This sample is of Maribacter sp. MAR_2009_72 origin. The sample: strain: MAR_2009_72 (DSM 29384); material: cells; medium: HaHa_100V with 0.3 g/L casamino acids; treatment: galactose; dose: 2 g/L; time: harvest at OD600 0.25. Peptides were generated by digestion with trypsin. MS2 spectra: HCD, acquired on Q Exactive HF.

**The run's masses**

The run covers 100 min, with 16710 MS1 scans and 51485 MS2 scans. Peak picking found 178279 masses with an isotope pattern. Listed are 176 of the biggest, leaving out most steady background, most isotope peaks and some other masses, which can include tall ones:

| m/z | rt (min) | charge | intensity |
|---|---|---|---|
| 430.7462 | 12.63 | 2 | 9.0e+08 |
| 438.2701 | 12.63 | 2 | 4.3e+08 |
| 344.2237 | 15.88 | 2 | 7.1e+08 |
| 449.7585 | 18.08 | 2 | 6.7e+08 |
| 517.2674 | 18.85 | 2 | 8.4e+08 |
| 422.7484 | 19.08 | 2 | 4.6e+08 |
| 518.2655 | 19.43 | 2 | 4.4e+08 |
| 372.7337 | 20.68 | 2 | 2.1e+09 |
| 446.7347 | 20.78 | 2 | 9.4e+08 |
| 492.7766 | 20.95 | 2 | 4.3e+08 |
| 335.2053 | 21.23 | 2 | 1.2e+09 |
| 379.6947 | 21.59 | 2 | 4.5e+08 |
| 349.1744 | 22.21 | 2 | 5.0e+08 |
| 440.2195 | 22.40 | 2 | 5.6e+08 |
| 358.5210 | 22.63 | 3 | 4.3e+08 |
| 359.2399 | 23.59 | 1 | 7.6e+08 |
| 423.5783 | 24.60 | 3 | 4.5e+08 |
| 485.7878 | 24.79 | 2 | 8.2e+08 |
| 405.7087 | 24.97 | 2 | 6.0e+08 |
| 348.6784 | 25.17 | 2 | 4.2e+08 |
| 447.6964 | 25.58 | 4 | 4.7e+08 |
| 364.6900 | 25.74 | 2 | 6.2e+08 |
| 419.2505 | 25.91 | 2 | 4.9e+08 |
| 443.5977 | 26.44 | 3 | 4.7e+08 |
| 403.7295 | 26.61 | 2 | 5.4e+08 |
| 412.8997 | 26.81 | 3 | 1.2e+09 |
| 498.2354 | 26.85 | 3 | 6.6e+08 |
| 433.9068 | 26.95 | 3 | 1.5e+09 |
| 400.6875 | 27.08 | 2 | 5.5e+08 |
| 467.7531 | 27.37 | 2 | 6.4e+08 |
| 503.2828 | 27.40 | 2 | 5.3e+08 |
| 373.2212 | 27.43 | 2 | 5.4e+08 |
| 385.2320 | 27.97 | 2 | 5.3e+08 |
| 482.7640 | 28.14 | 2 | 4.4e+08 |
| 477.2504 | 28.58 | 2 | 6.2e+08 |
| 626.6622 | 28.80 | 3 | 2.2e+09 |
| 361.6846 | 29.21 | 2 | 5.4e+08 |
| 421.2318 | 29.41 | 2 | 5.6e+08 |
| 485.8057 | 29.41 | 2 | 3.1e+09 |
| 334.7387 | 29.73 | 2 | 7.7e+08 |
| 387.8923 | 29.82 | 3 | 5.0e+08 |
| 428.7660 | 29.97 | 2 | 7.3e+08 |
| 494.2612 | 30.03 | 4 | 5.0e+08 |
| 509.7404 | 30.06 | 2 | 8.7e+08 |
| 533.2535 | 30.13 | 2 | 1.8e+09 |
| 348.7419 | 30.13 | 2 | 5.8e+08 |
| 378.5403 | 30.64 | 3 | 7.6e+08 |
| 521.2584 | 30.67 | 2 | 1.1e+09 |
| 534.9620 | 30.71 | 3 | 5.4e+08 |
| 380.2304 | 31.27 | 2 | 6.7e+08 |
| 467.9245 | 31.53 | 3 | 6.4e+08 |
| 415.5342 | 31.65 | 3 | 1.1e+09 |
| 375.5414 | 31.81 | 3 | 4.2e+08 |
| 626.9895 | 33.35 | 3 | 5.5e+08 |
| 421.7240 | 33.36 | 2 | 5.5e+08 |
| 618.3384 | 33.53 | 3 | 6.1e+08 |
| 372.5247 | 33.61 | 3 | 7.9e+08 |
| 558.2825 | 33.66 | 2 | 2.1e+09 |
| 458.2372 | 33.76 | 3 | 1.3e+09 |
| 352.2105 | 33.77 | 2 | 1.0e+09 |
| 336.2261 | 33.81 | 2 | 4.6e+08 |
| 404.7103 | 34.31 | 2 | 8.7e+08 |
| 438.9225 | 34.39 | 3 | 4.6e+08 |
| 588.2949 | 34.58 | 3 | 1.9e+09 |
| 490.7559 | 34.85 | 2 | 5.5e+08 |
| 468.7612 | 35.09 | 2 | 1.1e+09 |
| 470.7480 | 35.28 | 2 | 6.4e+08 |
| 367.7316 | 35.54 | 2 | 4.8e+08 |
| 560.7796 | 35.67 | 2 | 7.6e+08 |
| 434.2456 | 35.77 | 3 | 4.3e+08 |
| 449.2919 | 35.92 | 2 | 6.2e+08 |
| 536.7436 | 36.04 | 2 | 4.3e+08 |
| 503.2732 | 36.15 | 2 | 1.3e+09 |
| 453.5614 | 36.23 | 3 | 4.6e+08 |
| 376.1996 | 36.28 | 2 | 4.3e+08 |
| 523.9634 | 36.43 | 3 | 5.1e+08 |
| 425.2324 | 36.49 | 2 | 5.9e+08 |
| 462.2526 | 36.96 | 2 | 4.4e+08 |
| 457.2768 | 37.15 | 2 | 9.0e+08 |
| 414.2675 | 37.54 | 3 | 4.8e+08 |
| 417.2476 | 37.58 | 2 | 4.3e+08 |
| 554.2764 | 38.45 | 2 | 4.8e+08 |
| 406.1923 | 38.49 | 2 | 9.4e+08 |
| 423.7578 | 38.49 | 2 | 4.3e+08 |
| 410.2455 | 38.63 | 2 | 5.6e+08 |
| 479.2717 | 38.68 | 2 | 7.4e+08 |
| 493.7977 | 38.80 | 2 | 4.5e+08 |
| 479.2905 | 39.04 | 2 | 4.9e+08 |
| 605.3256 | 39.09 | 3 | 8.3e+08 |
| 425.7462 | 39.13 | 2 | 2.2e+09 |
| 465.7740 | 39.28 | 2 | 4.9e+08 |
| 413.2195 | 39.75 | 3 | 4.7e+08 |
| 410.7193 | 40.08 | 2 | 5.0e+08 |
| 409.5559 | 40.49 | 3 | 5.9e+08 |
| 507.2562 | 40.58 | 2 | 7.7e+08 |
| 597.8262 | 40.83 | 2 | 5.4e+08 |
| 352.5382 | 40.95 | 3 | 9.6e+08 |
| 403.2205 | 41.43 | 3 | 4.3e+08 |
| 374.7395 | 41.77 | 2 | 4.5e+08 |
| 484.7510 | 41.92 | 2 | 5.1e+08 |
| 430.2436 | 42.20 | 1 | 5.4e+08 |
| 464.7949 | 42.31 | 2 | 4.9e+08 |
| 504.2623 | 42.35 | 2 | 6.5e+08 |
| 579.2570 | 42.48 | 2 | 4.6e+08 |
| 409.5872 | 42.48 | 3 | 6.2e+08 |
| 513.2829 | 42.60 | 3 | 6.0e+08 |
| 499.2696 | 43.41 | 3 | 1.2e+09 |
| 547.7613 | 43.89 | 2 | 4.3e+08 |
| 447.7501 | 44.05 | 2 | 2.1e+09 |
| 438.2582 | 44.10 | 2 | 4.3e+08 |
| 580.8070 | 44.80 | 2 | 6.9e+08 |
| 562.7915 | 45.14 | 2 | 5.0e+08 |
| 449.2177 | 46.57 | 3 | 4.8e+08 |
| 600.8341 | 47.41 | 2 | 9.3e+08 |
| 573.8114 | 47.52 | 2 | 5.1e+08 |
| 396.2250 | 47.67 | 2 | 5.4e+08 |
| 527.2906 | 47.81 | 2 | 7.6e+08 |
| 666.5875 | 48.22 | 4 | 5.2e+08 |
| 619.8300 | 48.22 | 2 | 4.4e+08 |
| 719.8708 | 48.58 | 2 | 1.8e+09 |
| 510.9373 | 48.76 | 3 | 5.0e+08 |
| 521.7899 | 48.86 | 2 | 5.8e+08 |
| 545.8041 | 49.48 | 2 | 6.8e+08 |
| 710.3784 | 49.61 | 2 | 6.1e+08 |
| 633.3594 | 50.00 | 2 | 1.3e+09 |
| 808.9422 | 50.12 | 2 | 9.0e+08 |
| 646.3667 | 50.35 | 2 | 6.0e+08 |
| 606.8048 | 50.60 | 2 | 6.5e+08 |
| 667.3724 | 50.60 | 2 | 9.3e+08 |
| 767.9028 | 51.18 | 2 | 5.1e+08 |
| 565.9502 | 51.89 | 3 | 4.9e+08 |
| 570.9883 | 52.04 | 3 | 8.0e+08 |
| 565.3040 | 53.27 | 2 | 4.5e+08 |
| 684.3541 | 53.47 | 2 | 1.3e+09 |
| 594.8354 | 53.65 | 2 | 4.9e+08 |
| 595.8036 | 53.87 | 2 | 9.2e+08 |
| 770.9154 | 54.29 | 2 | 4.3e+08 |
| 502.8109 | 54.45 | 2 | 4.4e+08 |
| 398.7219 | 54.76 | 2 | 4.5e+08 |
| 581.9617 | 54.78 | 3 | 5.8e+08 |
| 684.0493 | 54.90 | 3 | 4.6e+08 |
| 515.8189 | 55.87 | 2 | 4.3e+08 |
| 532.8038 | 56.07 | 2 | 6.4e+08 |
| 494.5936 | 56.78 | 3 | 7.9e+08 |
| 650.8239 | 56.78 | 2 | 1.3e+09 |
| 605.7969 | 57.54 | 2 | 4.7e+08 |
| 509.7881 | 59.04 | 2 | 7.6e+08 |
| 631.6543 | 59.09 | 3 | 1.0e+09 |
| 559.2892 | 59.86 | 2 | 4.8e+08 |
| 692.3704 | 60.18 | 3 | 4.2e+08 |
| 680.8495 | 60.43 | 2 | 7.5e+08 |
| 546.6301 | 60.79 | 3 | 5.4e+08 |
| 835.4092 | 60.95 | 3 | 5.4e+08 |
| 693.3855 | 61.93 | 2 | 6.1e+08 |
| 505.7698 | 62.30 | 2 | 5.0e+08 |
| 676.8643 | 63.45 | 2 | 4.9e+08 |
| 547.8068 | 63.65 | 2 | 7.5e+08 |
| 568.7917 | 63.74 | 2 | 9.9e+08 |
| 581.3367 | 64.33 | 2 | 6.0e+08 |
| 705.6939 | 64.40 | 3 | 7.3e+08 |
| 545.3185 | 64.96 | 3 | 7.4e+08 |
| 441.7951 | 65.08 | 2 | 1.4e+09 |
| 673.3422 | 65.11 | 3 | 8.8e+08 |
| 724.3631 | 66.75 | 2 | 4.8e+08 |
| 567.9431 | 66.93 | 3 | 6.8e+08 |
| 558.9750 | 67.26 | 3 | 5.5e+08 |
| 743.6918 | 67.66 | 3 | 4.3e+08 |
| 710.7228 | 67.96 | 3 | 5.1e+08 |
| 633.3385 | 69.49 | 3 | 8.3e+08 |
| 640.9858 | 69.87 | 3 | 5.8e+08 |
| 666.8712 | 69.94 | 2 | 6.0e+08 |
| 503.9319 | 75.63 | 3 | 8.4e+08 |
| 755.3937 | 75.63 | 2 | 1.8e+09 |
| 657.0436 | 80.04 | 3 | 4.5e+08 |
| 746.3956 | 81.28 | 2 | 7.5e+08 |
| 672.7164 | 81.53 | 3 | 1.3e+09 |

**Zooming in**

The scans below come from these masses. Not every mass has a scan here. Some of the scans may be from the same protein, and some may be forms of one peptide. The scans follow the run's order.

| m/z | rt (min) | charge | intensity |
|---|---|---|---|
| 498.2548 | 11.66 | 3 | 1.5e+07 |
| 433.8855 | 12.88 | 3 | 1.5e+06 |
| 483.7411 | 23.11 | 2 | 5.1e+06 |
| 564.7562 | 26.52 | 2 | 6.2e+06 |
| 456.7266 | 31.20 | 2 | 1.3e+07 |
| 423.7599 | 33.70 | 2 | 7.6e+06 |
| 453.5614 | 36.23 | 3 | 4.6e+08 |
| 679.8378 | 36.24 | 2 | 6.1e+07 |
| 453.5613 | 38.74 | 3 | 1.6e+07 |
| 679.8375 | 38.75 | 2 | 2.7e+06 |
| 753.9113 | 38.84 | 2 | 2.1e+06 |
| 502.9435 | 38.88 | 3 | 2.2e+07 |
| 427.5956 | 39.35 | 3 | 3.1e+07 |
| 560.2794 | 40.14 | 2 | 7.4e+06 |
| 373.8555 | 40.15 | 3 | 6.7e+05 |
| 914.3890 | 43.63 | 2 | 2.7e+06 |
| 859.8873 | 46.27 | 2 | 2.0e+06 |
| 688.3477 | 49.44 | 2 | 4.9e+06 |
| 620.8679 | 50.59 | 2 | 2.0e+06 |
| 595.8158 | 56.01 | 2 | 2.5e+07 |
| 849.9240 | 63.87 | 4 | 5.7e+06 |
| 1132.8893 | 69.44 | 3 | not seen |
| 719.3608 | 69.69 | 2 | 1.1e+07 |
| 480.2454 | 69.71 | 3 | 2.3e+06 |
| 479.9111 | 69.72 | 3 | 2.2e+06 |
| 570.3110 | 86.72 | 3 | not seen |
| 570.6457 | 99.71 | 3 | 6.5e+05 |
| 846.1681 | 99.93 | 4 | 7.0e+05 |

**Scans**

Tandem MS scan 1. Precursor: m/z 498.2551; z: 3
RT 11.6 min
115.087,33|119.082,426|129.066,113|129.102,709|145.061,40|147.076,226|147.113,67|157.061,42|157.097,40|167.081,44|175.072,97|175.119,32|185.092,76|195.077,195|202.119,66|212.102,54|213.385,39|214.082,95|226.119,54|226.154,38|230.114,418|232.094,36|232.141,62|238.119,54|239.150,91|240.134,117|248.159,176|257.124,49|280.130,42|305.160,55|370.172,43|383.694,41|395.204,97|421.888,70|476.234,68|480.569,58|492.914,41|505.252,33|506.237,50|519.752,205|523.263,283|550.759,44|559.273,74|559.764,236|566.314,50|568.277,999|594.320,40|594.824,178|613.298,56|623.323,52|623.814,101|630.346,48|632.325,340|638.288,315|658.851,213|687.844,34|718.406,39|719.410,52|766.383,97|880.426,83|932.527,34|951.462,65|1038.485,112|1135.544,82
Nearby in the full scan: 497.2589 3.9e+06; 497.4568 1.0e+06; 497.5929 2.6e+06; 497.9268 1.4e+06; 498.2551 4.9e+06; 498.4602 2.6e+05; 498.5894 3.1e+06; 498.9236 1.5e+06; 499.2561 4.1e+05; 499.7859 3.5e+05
Fragment annotation: 568.277 -> y10 2+; 230.114 -> b2; 632.325 -> y11 2+; 638.288 -> y5; 523.263 -> y4; 559.764 -> y10-NH3 2+; 519.752 -> y9 2+; 1038.485 -> y9; 623.814 -> y11-NH3 2+; 766.383 -> y6; 395.204 -> y3; 880.426 -> y7; 1135.544 -> y10; 185.092 -> int(PS); 559.273 -> y10-H2O 2+; 421.888 -> y11 3+; 476.234 -> y8 2+; 202.119 -> a2; 951.462 -> y8; 232.141 -> y2; 212.102 -> b2-H2O; 623.323 -> y11-H2O 2+; 506.237 -> y4-NH3; 167.081 -> int(PS-H2O); 370.172 -> int(PSAN); 383.694 -> y6 2+; 157.097 -> int(PS-CO); 226.154 -> int(KP); 687.844 -> y12-NH3 2+; 505.252 -> y4-H2O; 175.119 -> y1
Peptide call: TQKPSANKDQYGR - 0.99

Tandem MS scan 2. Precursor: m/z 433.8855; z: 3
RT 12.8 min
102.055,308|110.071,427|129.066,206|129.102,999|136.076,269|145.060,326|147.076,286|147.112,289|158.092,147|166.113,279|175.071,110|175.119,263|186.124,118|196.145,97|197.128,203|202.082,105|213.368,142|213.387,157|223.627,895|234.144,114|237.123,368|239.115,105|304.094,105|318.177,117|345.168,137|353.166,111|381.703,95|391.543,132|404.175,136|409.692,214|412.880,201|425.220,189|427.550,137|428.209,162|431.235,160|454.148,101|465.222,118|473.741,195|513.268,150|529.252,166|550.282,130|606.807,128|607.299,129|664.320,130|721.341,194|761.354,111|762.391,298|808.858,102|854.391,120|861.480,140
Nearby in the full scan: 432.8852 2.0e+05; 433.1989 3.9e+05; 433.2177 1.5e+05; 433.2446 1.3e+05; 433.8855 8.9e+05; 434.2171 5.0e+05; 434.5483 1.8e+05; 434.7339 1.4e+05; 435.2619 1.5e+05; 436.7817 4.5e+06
Fragment annotation: 129.102 -> y1-H2O; 102.055 -> immonium E; 762.391 -> y7; 147.112 -> y1; 147.076 -> a2; 136.076 -> immonium Y; 428.209 -> parent-NH3 3+; 431.235 -> y8 2+; 606.807 -> y11 2+; 175.071 -> b2; 381.703 -> y7 2+
Peptide call: SSTYVSKEEAAK - 0.75
Protein: Cell division protein FtsX (SAMN05192545_3765, A0ABY0UZV2, Maribacter dokdonensis), if the peptide is right

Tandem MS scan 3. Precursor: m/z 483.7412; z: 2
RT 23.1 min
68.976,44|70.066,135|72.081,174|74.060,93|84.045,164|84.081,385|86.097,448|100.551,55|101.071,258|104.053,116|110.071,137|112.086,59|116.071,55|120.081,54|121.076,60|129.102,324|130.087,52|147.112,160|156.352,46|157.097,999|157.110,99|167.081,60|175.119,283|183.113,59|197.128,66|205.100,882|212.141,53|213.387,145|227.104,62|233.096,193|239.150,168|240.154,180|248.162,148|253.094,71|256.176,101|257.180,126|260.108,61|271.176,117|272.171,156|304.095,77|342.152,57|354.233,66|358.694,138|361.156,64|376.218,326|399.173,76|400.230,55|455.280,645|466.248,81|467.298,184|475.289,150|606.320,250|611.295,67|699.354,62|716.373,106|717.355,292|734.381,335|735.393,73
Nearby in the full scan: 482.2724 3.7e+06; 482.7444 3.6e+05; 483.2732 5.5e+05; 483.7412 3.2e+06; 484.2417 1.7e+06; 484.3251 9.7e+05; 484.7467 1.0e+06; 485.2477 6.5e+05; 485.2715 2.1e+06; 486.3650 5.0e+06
Fragment annotation: 205.100 -> a2; 84.081 -> immonium K-NH3; 734.381 -> y7; 376.218 -> y4; 129.102 -> y1-H2O; 717.355 -> y7-NH3; 101.071 -> immonium Q; 606.320 -> y6; 233.096 -> b2; 72.081 -> immonium V; 84.045 -> immonium Q-NH3; 147.112 -> y1; 475.289 -> y5; 248.162 -> y2; 358.694 -> y7-H2O 2+; 104.053 -> immonium M; 716.373 -> y7-H2O; 74.060 -> a1; 361.156 -> b3; 130.087 -> y1-NH3
Peptide call: TMQMVGATK - 0.99
Protein: Cell division protein FtsX (SAMN05192545_3765, A0ABY0UZV2, Maribacter dokdonensis)

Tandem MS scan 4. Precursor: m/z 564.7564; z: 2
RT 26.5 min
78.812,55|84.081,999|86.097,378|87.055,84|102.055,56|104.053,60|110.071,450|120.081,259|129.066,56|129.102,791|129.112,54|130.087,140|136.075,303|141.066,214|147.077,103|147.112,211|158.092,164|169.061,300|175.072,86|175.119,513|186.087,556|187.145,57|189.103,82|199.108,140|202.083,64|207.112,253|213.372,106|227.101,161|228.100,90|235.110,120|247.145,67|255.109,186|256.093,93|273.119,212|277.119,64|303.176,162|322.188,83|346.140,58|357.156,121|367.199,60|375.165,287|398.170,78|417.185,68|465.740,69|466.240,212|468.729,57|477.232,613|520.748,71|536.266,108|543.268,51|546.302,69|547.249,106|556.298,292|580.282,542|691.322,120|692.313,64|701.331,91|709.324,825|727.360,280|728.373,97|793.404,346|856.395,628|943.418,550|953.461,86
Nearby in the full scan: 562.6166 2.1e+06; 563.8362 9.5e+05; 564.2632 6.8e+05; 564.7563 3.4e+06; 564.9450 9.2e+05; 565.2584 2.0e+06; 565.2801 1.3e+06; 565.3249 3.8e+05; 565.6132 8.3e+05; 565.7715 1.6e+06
Fragment annotation: 709.324 -> y5; 856.395 -> y6; 186.087 -> b2; 943.418 -> y7; 580.282 -> y4; 175.119 -> y1; 136.075 -> immonium Y; 169.061 -> b2-NH3; 120.081 -> immonium F; 466.240 -> y3; 273.119 -> b3; 255.109 -> b3-H2O; 158.092 -> a2; 303.176 -> y2; 691.322 -> y5-H2O; 256.093 -> b3-NH3; 87.055 -> immonium N; 277.119 -> int(FE); 202.083 -> int(NS); 102.055 -> immonium E; 129.112 -> immonium R
Peptide call: ANSFENYQR - 0.99
Protein: Cell division protein FtsX (SAMN05192545_3765, A0ABY0UZV2, Maribacter dokdonensis)

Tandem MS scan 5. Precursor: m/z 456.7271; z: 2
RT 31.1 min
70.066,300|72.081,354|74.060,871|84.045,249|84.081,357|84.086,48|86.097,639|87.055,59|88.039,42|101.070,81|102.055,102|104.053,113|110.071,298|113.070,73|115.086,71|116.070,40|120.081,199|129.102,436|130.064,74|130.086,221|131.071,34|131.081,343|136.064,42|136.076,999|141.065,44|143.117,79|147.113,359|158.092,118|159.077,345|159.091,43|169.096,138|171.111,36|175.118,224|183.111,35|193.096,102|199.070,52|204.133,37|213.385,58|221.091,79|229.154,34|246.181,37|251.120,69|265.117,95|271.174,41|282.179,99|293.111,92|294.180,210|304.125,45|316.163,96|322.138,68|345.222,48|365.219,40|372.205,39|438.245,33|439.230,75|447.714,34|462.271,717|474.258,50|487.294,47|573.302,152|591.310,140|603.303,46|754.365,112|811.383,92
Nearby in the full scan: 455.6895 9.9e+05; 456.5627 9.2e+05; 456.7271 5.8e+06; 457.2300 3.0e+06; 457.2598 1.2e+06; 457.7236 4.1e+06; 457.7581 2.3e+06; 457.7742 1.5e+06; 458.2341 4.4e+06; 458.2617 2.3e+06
Fragment annotation: 136.076 -> immonium Y; 74.060 -> a1; 462.271 -> y4; 129.102 -> y1-H2O; 147.113 -> y1; 84.081 -> immonium K-NH3; 159.077 -> b2; 131.081 -> a2; 70.066 -> immonium P; 84.045 -> immonium E-H2O; 130.086 -> y1-NH3; 294.180 -> y2; 120.081 -> immonium F; 573.302 -> y5-H2O; 591.310 -> y5; 169.096 -> int(PA); 754.365 -> y6; 193.096 -> int(GY-CO); 102.055 -> immonium E; 316.163 -> int(PAF); 265.117 -> int(YE-CO); 811.383 -> y7; 293.111 -> int(YE); 221.091 -> int(GY); 322.138 -> b3; 304.125 -> b3-H2O; 141.065 -> b2-H2O; 365.219 -> y3; 447.714 -> parent-H2O 2+
Peptide call: TGYEPAFK - 0.99
Protein: Glyoxylase, beta-lactamase superfamily II (SAMN05192540_1124, A0A1H4KXZ7, Maribacter dokdonensis)

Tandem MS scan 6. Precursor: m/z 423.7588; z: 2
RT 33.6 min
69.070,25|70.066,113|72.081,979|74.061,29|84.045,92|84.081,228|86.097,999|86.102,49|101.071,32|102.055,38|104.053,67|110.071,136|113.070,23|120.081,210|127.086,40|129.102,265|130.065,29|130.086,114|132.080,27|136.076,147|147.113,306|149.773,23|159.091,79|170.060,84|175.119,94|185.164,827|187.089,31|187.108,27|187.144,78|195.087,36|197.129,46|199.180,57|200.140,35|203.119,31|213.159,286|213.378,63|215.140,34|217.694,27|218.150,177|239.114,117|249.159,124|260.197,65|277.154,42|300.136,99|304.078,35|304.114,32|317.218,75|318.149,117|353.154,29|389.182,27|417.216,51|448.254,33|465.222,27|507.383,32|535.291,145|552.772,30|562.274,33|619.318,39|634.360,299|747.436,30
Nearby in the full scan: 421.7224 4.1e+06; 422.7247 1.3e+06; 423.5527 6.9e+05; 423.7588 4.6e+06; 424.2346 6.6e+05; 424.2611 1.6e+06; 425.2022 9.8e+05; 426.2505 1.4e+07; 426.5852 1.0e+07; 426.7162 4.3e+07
Fragment annotation: 86.097 -> immonium L/I; 72.081 -> immonium V; 185.164 -> a2; 147.113 -> y1; 634.360 -> y6; 213.159 -> b2; 129.102 -> y1-H2O; 84.081 -> immonium K-NH3; 218.150 -> y2; 535.291 -> y5; 318.149 -> int(VSM); 130.086 -> y1-NH3; 300.136 -> int(VSM-H2O); 317.218 -> y3; 104.053 -> immonium M; 417.216 -> int(VSMV); 200.140 -> y2-H2O; 448.254 -> y4; 747.436 -> y7; 187.108 -> int(VS); 389.182 -> int(SMVA)
Peptide call: VLVSMVAK - 0.99
Protein: Cell division protein FtsX (SAMN05192545_3765, A0ABY0UZV2, Maribacter dokdonensis)

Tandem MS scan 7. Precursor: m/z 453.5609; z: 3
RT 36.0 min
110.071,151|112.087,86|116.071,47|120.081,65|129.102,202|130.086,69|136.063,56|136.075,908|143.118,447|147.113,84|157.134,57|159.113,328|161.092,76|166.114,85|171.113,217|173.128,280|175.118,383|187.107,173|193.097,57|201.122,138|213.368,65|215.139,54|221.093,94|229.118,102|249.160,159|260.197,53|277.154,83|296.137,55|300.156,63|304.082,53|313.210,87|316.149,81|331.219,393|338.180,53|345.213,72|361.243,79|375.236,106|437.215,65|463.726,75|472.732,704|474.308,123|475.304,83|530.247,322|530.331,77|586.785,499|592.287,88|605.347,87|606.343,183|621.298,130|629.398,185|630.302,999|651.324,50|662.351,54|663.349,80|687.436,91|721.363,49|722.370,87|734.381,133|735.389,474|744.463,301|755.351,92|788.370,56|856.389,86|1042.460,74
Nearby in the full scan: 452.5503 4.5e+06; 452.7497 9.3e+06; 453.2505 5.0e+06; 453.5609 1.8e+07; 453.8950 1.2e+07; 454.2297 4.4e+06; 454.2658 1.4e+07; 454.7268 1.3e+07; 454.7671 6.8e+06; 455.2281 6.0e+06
Fragment annotation: 630.302 -> y10 2+; 136.075 -> immonium Y; 472.732 -> y7 2+; 586.785 -> y9 2+; 331.219 -> y2; 175.118 -> y1; 159.113 -> a2; 530.247 -> y8 2+; 173.128 -> int(SL-CO); 187.107 -> b2; 201.122 -> int(SL); 621.298 -> y10-H2O 2+; 229.118 -> int(LD); 755.351 -> y5-NH3; 592.287 -> y4-NH3; 313.210 -> y2-H2O; 112.087 -> immonium R-NH3; 856.389 -> y6-NH3; 166.114 -> y2 2+; 316.149 -> int(SLD); 463.726 -> y7-H2O 2+; 1042.460 -> y8-NH3; 437.215 -> y6 2+; 300.156 -> int(LDA)
Peptide call: VSLDATYYDRR - 0.99

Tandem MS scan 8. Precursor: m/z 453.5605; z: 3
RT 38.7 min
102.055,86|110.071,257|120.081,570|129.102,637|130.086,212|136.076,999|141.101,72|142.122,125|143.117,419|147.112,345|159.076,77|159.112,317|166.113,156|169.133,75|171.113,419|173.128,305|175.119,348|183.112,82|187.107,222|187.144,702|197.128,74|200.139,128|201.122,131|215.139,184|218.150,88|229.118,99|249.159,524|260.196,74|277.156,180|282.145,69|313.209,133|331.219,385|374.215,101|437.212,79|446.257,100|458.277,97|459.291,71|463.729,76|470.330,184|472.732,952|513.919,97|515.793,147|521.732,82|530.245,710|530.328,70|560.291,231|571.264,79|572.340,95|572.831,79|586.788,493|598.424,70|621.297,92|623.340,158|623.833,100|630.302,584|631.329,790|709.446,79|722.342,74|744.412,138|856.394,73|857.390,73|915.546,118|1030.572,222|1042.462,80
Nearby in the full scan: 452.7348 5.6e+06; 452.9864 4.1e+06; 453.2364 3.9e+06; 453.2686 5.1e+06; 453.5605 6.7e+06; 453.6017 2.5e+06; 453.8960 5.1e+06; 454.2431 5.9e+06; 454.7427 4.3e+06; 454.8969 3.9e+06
The same precursor as scan 7, but 3 min later. Recurring here: that scan's y1, y2, y2 2+, y6 2+, y7 2+, y8 2+, y9 2+ and y10 2+.
Fragment annotation: 136.076 -> immonium Y; 472.732 -> y7 2+; 530.245 -> y8 2+; 630.302 -> y10 2+; 586.788 -> y9 2+; 331.219 -> y2; 175.119 -> y1; 159.112 -> a2; 187.107 -> b2; 166.113 -> y2 2+; 313.209 -> y2-H2O; 621.297 -> y10-H2O 2+; 521.732 -> y8-NH3 2+; 1042.462 -> y8-NH3; 437.212 -> y6 2+; 463.729 -> y7-H2O 2+; 856.394 -> y6-NH3; 857.390 -> y6-NH3 isotope
Peptide call: VSLDATYYDRR - 0.99

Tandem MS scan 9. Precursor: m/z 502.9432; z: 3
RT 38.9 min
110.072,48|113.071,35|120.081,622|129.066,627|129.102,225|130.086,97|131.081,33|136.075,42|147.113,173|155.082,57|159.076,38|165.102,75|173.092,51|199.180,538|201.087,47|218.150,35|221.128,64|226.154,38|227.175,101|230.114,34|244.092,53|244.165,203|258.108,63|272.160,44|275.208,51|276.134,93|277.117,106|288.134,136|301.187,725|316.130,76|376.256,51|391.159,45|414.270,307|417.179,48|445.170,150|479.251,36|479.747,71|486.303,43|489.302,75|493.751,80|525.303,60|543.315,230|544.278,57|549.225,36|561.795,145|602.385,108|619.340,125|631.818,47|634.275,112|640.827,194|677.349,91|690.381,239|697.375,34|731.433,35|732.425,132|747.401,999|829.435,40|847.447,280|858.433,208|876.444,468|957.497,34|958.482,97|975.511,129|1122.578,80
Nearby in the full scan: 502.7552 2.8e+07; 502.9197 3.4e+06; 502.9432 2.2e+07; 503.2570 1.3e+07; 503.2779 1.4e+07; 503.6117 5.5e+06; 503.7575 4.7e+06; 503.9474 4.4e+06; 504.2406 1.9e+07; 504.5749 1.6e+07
Fragment annotation: 120.081 -> immonium F; 199.180 -> a2; 847.447 -> y7; 129.102 -> y1-H2O; 640.827 -> y11 2+; 147.113 -> y1; 561.795 -> y9 2+; 732.425 -> y6; 975.511 -> y8; 619.340 -> y5; 227.175 -> b2; 130.086 -> y1-NH3; 958.482 -> y8-NH3; 1122.578 -> y9; 479.747 -> y8-NH3 2+; 376.256 -> y3; 275.208 -> y2; 631.818 -> y11-H2O 2+; 391.159 -> int(FQD); 272.160 -> int(IGT); 486.303 -> y4-H2O; 829.435 -> y7-H2O; 479.251 -> y8-H2O 2+; 957.497 -> y8-H2O; 697.375 -> y12 2+
Peptide call: IIGTFQDIDQTKK - 0.99

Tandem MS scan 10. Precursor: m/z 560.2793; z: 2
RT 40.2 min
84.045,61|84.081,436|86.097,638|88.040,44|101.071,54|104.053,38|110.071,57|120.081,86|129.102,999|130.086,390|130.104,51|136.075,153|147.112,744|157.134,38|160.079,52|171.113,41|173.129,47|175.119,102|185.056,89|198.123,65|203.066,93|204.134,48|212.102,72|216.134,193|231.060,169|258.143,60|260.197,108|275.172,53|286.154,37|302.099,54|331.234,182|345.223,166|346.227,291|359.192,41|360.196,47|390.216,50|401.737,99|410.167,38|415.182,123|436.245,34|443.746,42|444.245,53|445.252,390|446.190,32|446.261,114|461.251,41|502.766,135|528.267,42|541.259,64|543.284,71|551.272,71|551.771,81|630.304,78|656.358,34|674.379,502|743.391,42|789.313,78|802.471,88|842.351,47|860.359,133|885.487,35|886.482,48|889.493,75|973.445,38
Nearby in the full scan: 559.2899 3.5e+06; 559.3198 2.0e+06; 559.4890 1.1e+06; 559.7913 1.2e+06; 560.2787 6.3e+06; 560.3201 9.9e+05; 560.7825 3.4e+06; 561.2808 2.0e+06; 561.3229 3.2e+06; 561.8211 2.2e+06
Fragment annotation: 129.102 -> y1-H2O; 147.112 -> y1; 86.097 -> immonium L/I; 674.379 -> y6; 84.081 -> immonium K-NH3; 130.086 -> y1-NH3; 445.252 -> y8 2+; 216.134 -> int(SK); 331.234 -> y3; 231.060 -> b2; 502.766 -> y9 2+; 860.359 -> b8; 415.182 -> int(LDDA); 446.261 -> y4; 260.197 -> y2; 401.737 -> y7 2+; 203.066 -> a2; 802.471 -> y7; 551.771 -> parent-NH3 2+; 789.313 -> b7; 889.493 -> y8; 551.272 -> parent-H2O 2+; 543.284 -> y5-H2O; 198.123 -> int(SK-H2O); 541.259 -> b5-H2O; 302.099 -> int(DDA); 444.245 -> int(DSKL); 130.104 -> y1-H2O isotope; 842.351 -> b8-H2O; 88.040 -> a1; 973.445 -> b9; 436.245 -> y8-H2O 2+; 656.358 -> y6-H2O; 446.190 -> b4
Peptide call: DDSKLDDAIK - 0.99

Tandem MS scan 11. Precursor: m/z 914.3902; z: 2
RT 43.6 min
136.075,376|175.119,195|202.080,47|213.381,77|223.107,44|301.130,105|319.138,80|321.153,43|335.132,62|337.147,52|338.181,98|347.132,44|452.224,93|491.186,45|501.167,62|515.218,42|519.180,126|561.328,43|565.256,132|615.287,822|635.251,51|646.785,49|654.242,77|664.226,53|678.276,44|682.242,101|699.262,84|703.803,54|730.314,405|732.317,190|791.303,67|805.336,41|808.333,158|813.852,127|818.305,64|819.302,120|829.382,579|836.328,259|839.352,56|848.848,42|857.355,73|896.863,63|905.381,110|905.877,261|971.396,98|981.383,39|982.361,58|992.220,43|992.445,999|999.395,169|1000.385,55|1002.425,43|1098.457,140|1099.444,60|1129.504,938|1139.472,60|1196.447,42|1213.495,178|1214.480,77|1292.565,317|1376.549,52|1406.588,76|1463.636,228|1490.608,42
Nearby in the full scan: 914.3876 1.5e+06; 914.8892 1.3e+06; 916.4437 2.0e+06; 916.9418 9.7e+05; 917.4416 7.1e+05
Fragment annotation: no assignments
Peptide call: no reliable match

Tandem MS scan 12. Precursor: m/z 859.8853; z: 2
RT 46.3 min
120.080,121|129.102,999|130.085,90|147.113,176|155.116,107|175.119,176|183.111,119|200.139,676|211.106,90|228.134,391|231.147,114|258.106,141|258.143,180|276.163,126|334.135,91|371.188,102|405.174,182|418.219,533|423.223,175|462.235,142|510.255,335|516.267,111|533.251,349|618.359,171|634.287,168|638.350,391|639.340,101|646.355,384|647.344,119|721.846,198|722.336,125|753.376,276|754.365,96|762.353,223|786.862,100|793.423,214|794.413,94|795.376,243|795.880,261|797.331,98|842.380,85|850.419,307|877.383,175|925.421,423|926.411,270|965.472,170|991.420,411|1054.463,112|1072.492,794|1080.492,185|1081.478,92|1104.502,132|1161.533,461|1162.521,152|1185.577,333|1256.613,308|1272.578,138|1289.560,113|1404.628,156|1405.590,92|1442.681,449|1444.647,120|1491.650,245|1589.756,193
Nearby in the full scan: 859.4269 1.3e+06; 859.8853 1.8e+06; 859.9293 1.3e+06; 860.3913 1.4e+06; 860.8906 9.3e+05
Fragment annotation: 200.139 -> a2; 418.219 -> y3; 1161.533 -> y10; 991.420 -> y8; 228.134 -> b2; 533.251 -> y4; 1491.650 -> y13; 762.353 -> y6; 175.119 -> y1; 877.383 -> y7; 634.287 -> y5; 1404.628 -> y12; 1272.578 -> y11-NH3; 1104.502 -> y9; 211.106 -> b2-NH3
Peptide call: NLSDQGLNDQTN(deam)GWR - 0.99

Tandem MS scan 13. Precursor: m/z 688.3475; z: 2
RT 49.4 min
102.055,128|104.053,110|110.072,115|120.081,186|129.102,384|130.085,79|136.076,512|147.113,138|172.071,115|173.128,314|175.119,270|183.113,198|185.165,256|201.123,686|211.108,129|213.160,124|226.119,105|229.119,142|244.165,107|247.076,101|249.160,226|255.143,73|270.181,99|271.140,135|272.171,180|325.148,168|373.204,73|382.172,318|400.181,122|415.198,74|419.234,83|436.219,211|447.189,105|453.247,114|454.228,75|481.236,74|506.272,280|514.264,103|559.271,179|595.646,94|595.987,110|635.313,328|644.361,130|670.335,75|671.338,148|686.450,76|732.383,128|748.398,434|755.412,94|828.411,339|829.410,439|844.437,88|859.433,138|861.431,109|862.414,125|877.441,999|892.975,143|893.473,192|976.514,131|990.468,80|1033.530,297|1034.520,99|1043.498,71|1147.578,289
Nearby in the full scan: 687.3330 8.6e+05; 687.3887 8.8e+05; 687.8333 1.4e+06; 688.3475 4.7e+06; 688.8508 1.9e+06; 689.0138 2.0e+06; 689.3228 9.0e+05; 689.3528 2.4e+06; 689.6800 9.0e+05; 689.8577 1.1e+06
Fragment annotation: 877.441 -> y7; 201.123 -> a2; 748.398 -> y6; 635.313 -> y5; 382.172 -> b4-H2O; 1033.530 -> y9; 1147.578 -> y10; 506.272 -> y4; 175.119 -> y1; 120.081 -> immonium F; 272.171 -> y2; 325.148 -> b3-H2O; 229.119 -> b2; 859.433 -> y7-H2O; 271.140 -> int(VNG); 976.514 -> y8; 211.108 -> b2-H2O; 102.055 -> a1; 400.181 -> b4; 172.071 -> int(NG); 481.236 -> b5-H2O; 255.143 -> y2-NH3
Peptide call: EVNGVEIESFPR - 0.99

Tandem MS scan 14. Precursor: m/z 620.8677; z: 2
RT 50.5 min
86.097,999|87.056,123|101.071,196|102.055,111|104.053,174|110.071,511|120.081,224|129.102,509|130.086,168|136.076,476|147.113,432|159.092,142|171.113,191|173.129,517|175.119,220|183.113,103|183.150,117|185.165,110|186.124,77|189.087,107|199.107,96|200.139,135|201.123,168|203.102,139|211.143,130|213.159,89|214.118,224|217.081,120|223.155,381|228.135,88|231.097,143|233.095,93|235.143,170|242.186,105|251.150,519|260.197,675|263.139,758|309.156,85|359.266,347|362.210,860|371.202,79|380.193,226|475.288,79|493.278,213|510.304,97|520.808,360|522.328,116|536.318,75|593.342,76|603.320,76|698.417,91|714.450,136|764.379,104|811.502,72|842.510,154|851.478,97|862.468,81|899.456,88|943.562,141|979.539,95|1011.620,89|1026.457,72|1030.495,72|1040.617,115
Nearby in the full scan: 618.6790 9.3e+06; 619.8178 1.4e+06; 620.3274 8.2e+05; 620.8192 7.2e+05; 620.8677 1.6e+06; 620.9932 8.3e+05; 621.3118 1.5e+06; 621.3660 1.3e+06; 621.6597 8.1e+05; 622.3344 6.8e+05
Fragment annotation: 86.097 -> immonium L/I; 260.197 -> y2; 173.129 -> a2; 129.102 -> y1-H2O; 147.113 -> y1; 520.808 -> y9 2+; 101.071 -> immonium Q; 130.086 -> y1-NH3; 201.123 -> b2; 842.510 -> y7; 943.562 -> y8; 714.450 -> y6; 87.056 -> immonium N; 1040.617 -> y9; 242.186 -> y2-H2O; 183.113 -> b2-H2O
Peptide call: SIPTQINNILK - 0.95

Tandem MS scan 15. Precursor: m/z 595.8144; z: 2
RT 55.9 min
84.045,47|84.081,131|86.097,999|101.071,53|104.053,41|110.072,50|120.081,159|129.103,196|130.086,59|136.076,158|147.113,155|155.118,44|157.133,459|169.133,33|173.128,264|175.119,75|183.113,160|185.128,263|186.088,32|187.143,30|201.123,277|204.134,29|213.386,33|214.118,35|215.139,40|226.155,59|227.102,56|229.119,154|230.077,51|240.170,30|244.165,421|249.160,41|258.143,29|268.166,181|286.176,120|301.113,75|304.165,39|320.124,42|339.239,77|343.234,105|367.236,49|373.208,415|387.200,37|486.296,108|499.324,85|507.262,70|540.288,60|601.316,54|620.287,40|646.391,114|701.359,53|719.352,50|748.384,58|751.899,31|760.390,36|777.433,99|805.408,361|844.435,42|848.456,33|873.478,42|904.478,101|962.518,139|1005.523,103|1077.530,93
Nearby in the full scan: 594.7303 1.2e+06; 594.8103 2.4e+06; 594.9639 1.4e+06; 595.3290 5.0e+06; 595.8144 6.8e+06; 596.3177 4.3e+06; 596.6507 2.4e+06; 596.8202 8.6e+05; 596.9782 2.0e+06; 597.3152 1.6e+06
Fragment annotation: 86.097 -> immonium L/I; 244.165 -> y2; 201.123 -> a2; 129.103 -> y1-H2O; 120.081 -> immonium F; 147.113 -> y1; 229.119 -> b2; 962.518 -> y10; 84.081 -> immonium K-NH3; 646.391 -> y6; 343.234 -> y3; 777.433 -> y7; 1077.530 -> y11; 499.324 -> y5; 301.113 -> int(DGGA); 226.155 -> y2-H2O; 130.086 -> y1-NH3; 230.077 -> int(DGG); 104.053 -> immonium M; 304.165 -> int(FGV); 186.088 -> int(GGA); 258.143 -> a3
Peptide call: LDGGAMFGVVPK - 0.99
Protein: Glyoxylase, beta-lactamase superfamily II (SAMN05192540_1124, A0A1H4KXZ7, Maribacter dokdonensis)

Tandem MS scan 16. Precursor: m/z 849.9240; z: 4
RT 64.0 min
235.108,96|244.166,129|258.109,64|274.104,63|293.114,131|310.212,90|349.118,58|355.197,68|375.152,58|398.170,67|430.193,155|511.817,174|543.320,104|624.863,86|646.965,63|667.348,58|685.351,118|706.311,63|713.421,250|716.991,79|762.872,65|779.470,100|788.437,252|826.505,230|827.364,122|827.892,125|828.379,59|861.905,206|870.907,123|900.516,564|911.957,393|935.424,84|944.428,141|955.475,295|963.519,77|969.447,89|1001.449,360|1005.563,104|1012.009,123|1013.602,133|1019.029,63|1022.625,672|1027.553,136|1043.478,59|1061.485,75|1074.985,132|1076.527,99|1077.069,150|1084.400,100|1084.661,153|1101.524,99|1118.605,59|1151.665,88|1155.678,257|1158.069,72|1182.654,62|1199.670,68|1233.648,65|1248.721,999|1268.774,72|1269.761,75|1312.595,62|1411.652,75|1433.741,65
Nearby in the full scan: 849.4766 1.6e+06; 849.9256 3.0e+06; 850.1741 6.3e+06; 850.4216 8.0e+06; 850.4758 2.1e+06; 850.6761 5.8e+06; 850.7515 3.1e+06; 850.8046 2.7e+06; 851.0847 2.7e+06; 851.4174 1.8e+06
Fragment annotation: 1248.721 -> y12; 1022.625 -> y10; 1001.449 -> b18 2+; 713.421 -> y7; 826.505 -> y8; 861.905 -> b16-H2O 2+; 511.817 -> y10 2+; 944.428 -> b17 2+; 1074.985 -> b19 2+; 244.166 -> y2; 870.907 -> b16 2+; 543.320 -> y5; 310.212 -> int(PIV); 1151.665 -> y11; 624.863 -> y12 2+; 935.424 -> b17-H2O 2+; 716.991 -> b19 3+; 1411.652 -> b13; 355.197 -> y3-H2O; 762.872 -> b14 2+; 274.104 -> b3; 1312.595 -> b12; 375.152 -> b4; 349.118 -> int(SM(ox)N)
Peptide call: TGDTMSDEKHPIVLESM(ox)NFPEPVIGIAVEPK - 0.99

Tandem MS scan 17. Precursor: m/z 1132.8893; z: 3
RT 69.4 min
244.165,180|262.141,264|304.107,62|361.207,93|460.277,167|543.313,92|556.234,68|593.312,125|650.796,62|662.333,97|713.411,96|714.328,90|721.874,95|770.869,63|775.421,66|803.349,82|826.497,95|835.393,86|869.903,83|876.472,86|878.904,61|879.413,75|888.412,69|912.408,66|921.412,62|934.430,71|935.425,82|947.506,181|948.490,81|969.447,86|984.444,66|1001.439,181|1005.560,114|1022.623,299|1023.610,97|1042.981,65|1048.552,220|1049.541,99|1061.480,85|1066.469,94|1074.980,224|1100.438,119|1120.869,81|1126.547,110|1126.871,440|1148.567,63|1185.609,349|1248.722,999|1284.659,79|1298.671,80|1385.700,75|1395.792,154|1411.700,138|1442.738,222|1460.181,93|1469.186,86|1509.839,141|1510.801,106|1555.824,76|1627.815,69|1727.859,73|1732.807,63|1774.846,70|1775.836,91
The same neutral mass as scan 16, at another charge, but 5 min later. A modification may sit on another residue here, which would move the fragments between the two sites. Recurring here: that scan's b18 2+, b19 2+, y2, y5, y7, y8, y10 and y12.
Fragment annotation: 1248.722 -> y12; 1022.623 -> y10; 1074.980 -> b19 2+; 1001.439 -> b18 2+; 244.165 -> y2; 1395.792 -> y13; 1509.839 -> y14; 1100.438 -> b10-H2O; 713.411 -> y7; 826.497 -> y8; 1066.469 -> b19-NH3 2+; 543.313 -> y5; 714.328 -> b13 2+; 835.393 -> b15 2+; 869.903 -> b16-H2O 2+; 935.425 -> b17-H2O 2+; 879.413 -> b16 2+ isotope; 770.869 -> b14 2+; 878.904 -> b16 2+
Peptide call: TGDTM(ox)SDEKHPIVLESMNFPEPVIGIAVEPK - 0.90
Probably co-isolated: QTTENPWDKYETEFALGTVHTATISDVVDK, 3+, precursor 1132.55. Ions: 262.141 -> y2; 361.207 -> y3; 460.277 -> y4; 662.333 -> y6; 775.421 -> y7; 876.472 -> y8; 947.506 -> y9; 1048.552 -> y10; 1185.609 -> y11; 1442.738 -> y14; 1555.824 -> y15

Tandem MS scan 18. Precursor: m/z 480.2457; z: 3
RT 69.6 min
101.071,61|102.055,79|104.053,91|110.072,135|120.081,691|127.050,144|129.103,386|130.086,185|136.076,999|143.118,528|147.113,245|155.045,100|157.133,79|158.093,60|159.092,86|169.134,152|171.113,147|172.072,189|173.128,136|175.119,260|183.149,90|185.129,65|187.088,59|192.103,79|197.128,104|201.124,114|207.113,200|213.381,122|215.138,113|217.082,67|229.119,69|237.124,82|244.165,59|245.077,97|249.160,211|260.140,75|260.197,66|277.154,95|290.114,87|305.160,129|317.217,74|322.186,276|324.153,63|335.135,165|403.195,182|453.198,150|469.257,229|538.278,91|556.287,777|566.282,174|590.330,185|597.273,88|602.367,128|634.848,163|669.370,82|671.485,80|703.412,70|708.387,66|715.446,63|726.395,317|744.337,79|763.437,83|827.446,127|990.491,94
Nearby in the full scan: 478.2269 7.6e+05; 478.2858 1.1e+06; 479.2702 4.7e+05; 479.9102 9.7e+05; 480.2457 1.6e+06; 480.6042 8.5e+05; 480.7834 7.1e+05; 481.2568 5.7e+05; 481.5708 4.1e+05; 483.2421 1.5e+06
Fragment annotation: 136.076 -> immonium Y; 556.287 -> y4; 120.081 -> immonium F; 143.118 -> int(GL-CO); 726.395 -> y6; 322.186 -> y2; 175.119 -> y1; 469.257 -> y3; 249.160 -> int(YI-CO); 172.072 -> b2; 335.135 -> b3; 171.113 -> int(GL); 173.128 -> int(LS-CO); 305.160 -> y2-NH3; 827.446 -> y7; 201.124 -> int(LS); 155.045 -> b2-NH3; 277.154 -> int(YI); 990.491 -> y8; 538.278 -> y4-H2O; 669.370 -> y5; 708.387 -> y6-H2O; 158.093 -> y1-NH3
Peptide call: GNYIYTGLSFFR via the M+1 peak - 0.99

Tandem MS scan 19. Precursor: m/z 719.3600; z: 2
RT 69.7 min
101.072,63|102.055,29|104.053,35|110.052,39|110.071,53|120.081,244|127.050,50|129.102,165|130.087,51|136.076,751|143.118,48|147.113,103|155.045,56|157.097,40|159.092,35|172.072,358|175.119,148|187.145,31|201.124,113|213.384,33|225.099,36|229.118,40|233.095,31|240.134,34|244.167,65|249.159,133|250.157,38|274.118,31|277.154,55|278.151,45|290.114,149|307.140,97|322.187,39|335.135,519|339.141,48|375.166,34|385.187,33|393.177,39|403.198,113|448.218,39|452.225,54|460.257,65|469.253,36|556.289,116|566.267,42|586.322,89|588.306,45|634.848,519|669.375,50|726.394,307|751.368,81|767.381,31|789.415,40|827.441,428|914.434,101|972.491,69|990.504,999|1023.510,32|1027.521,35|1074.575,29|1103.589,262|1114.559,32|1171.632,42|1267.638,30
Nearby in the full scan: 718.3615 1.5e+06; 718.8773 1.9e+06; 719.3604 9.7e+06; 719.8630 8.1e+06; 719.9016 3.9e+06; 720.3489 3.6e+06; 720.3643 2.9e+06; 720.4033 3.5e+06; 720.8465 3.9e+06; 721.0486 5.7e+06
Fragment annotation: 990.504 -> y8; 136.076 -> immonium Y; 335.135 -> b3; 827.441 -> y7; 172.072 -> b2; 726.394 -> y6; 1103.589 -> y9; 120.081 -> immonium F; 175.119 -> y1; 249.159 -> int(YI-CO); 556.289 -> y4; 201.124 -> int(LS); 307.140 -> a3; 972.491 -> y8-H2O; 155.045 -> b2-NH3; 277.154 -> int(YI); 452.225 -> y3-NH3; 669.375 -> y5; 322.187 -> y2; 448.218 -> b4; 469.253 -> y3
Peptide call: GNYIYTGLSFFR - 0.99

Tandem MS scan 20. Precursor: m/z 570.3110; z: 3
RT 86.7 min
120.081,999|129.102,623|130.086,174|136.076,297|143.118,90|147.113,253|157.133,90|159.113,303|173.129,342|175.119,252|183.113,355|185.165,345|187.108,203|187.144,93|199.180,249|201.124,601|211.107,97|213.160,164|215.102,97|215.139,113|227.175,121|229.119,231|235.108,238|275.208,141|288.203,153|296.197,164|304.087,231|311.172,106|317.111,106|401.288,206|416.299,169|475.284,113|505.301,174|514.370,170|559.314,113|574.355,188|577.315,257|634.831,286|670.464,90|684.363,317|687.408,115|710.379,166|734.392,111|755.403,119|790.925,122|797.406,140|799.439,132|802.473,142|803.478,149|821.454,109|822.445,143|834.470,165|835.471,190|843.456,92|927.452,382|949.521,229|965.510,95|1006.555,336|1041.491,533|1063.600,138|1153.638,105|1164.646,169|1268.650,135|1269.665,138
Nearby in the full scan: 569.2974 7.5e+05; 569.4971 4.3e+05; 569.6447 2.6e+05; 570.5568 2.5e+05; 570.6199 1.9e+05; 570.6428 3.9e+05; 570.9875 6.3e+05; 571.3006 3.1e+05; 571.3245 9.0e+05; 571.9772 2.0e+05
Fragment annotation: 120.081 -> immonium F; 129.102 -> y1-H2O; 201.124 -> a2; 1006.555 -> y9; 684.363 -> y12 2+; 634.831 -> y11 2+; 577.315 -> y10 2+; 147.113 -> y1; 229.119 -> b2; 574.355 -> y5; 130.086 -> y1-NH3; 802.473 -> y7; 275.208 -> y2; 1268.650 -> y11; 475.284 -> y4; 211.107 -> b2-H2O
Peptide call: EVIVDFGFEVVAEKK - 0.99
Probably co-isolated: ILDRGEAGDNVGILLR, 3+, precursor 570.99. Ions: 175.119 -> y1; 227.175 -> b2; 288.203 -> y2; 401.288 -> y3; 514.370 -> y4; 670.464 -> y6; 755.403 -> b7; 927.452 -> b9; 1041.491 -> b10

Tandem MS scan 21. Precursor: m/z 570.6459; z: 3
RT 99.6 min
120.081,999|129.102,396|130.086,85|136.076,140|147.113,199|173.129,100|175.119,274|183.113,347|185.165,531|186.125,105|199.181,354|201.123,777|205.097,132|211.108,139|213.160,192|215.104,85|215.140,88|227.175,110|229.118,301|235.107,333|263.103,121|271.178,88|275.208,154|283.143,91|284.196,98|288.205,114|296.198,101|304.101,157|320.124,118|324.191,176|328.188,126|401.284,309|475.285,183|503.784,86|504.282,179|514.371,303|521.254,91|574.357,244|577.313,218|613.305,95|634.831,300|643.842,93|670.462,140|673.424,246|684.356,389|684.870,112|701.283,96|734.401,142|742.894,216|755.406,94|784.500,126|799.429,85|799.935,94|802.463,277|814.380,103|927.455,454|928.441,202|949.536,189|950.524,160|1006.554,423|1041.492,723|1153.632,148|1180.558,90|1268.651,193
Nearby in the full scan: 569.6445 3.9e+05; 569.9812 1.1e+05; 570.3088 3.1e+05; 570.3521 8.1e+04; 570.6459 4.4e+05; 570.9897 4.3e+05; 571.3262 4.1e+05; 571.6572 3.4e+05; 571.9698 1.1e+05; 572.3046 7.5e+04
Fragment annotation: 120.081 -> immonium F; 201.123 -> a2; 185.165 -> int(VI-CO); 1006.554 -> y9; 129.102 -> y1-H2O; 684.356 -> y12 2+; 235.107 -> int(DF-CO); 229.118 -> b2; 634.831 -> y11 2+; 802.463 -> y7; 673.424 -> y6; 574.357 -> y5; 577.313 -> y10 2+; 147.113 -> y1; 1268.651 -> y11; 213.160 -> int(VI); 949.536 -> y8; 475.285 -> y4; 504.282 -> y9 2+ isotope; 324.191 -> b3-H2O; 275.208 -> y2; 1153.632 -> y10; 211.108 -> b2-H2O; 205.097 -> int(FG); 328.188 -> int(IVD); 263.103 -> int(DF); 320.124 -> int(DFG); 503.784 -> y9 2+; 215.104 -> int(VD); 130.086 -> y1-NH3
Peptide call: EVIVDFGFEVVAEKK via the M+1 peak - 0.99

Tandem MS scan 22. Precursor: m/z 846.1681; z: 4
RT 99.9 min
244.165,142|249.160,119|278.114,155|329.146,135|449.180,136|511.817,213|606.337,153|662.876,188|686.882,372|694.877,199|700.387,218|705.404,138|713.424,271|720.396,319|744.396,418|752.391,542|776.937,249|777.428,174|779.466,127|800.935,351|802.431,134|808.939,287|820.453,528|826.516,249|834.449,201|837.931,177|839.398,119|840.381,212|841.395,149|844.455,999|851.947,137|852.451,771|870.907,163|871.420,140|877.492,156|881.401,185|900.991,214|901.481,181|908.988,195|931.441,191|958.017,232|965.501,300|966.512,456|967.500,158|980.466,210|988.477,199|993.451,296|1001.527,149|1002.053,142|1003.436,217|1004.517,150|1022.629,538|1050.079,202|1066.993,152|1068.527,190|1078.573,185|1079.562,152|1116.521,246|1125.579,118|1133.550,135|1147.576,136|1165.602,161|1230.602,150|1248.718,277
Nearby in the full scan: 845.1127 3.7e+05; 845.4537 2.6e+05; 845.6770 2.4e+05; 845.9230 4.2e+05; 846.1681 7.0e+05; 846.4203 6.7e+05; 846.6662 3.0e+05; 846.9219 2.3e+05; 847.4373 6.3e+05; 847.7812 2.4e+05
Fragment annotation: 1022.629 -> y10; 993.451 -> b18 2+; 1248.718 -> y12; 713.424 -> y7; 826.516 -> y8; 511.817 -> y10 2+; 870.907 -> b16 2+; 1066.993 -> b19 2+; 244.165 -> y2
Peptide call: TGDTMSDEKHPIVLESMNFPEPVIGIAVEPK via the M+1 peak - 0.55; TGDTMSDEKHPIVLESMN(deam)FPEPVIGIAVEPK - 0.05

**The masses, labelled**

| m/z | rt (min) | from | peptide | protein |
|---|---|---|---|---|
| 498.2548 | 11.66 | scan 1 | TQKPSANKDQYGR | - |
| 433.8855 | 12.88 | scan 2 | SSTYVSKEEAAK (uncertain) | Cell division protein FtsX (A0ABY0UZV2), if the peptide is right |
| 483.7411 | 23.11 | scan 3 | TMQMVGATK | Cell division protein FtsX (A0ABY0UZV2) |
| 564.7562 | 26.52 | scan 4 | ANSFENYQR | Cell division protein FtsX (A0ABY0UZV2) |
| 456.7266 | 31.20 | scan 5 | TGYEPAFK | Glyoxylase, beta-lactamase superfamily II (A0A1H4KXZ7) |
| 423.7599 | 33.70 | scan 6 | VLVSMVAK | Cell division protein FtsX (A0ABY0UZV2) |
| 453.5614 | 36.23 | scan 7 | VSLDATYYDRR | - |
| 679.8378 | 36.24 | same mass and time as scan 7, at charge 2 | VSLDATYYDRR | - |
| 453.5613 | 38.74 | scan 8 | VSLDATYYDRR | - |
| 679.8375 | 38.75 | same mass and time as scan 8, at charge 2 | VSLDATYYDRR | - |
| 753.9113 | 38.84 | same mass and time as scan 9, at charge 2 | IIGTFQDIDQTKK | - |
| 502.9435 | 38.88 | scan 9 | IIGTFQDIDQTKK | - |
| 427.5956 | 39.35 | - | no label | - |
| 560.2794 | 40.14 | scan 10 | DDSKLDDAIK | - |
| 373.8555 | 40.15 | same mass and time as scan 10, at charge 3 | DDSKLDDAIK | - |
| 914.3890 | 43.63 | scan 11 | no label | - |
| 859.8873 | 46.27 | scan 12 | NLSDQGLNDQTN(deam)GWR | - |
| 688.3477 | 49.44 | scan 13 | EVNGVEIESFPR | - |
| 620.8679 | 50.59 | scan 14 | SIPTQINNILK | - |
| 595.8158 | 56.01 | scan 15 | LDGGAMFGVVPK | Glyoxylase, beta-lactamase superfamily II (A0A1H4KXZ7) |
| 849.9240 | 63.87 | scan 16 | TGDTMSDEKHPIVLESM(ox)NFPEPVIGIAVEPK | - |
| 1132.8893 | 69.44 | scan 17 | TGDTM(ox)SDEKHPIVLESMNFPEPVIGIAVEPK | - |
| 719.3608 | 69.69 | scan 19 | GNYIYTGLSFFR | - |
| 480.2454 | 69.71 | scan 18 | GNYIYTGLSFFR via the M+1 peak | - |
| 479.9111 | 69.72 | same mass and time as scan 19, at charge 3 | GNYIYTGLSFFR | - |
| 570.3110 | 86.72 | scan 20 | EVIVDFGFEVVAEKK | - |
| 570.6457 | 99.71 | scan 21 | EVIVDFGFEVVAEKK via the M+1 peak | - |
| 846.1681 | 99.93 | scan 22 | TGDTMSDEKHPIVLESMNFPEPVIGIAVEPK via the M+1 peak (uncertain) | - |

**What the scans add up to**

- Scans 3, 4 and 6: 3 peptides of Cell division protein FtsX (SAMN05192545_3765, A0ABY0UZV2, Maribacter dokdonensis). These scans cover residues 2-10, 151-158 and 199-207 of its 292 residues. Scan 2 may belong here too.
- Scans 5 and 15: 2 peptides of Glyoxylase, beta-lactamase superfamily II (SAMN05192540_1124, A0A1H4KXZ7, Maribacter dokdonensis). These scans cover residues 13-24 and 119-126 of its 286 residues.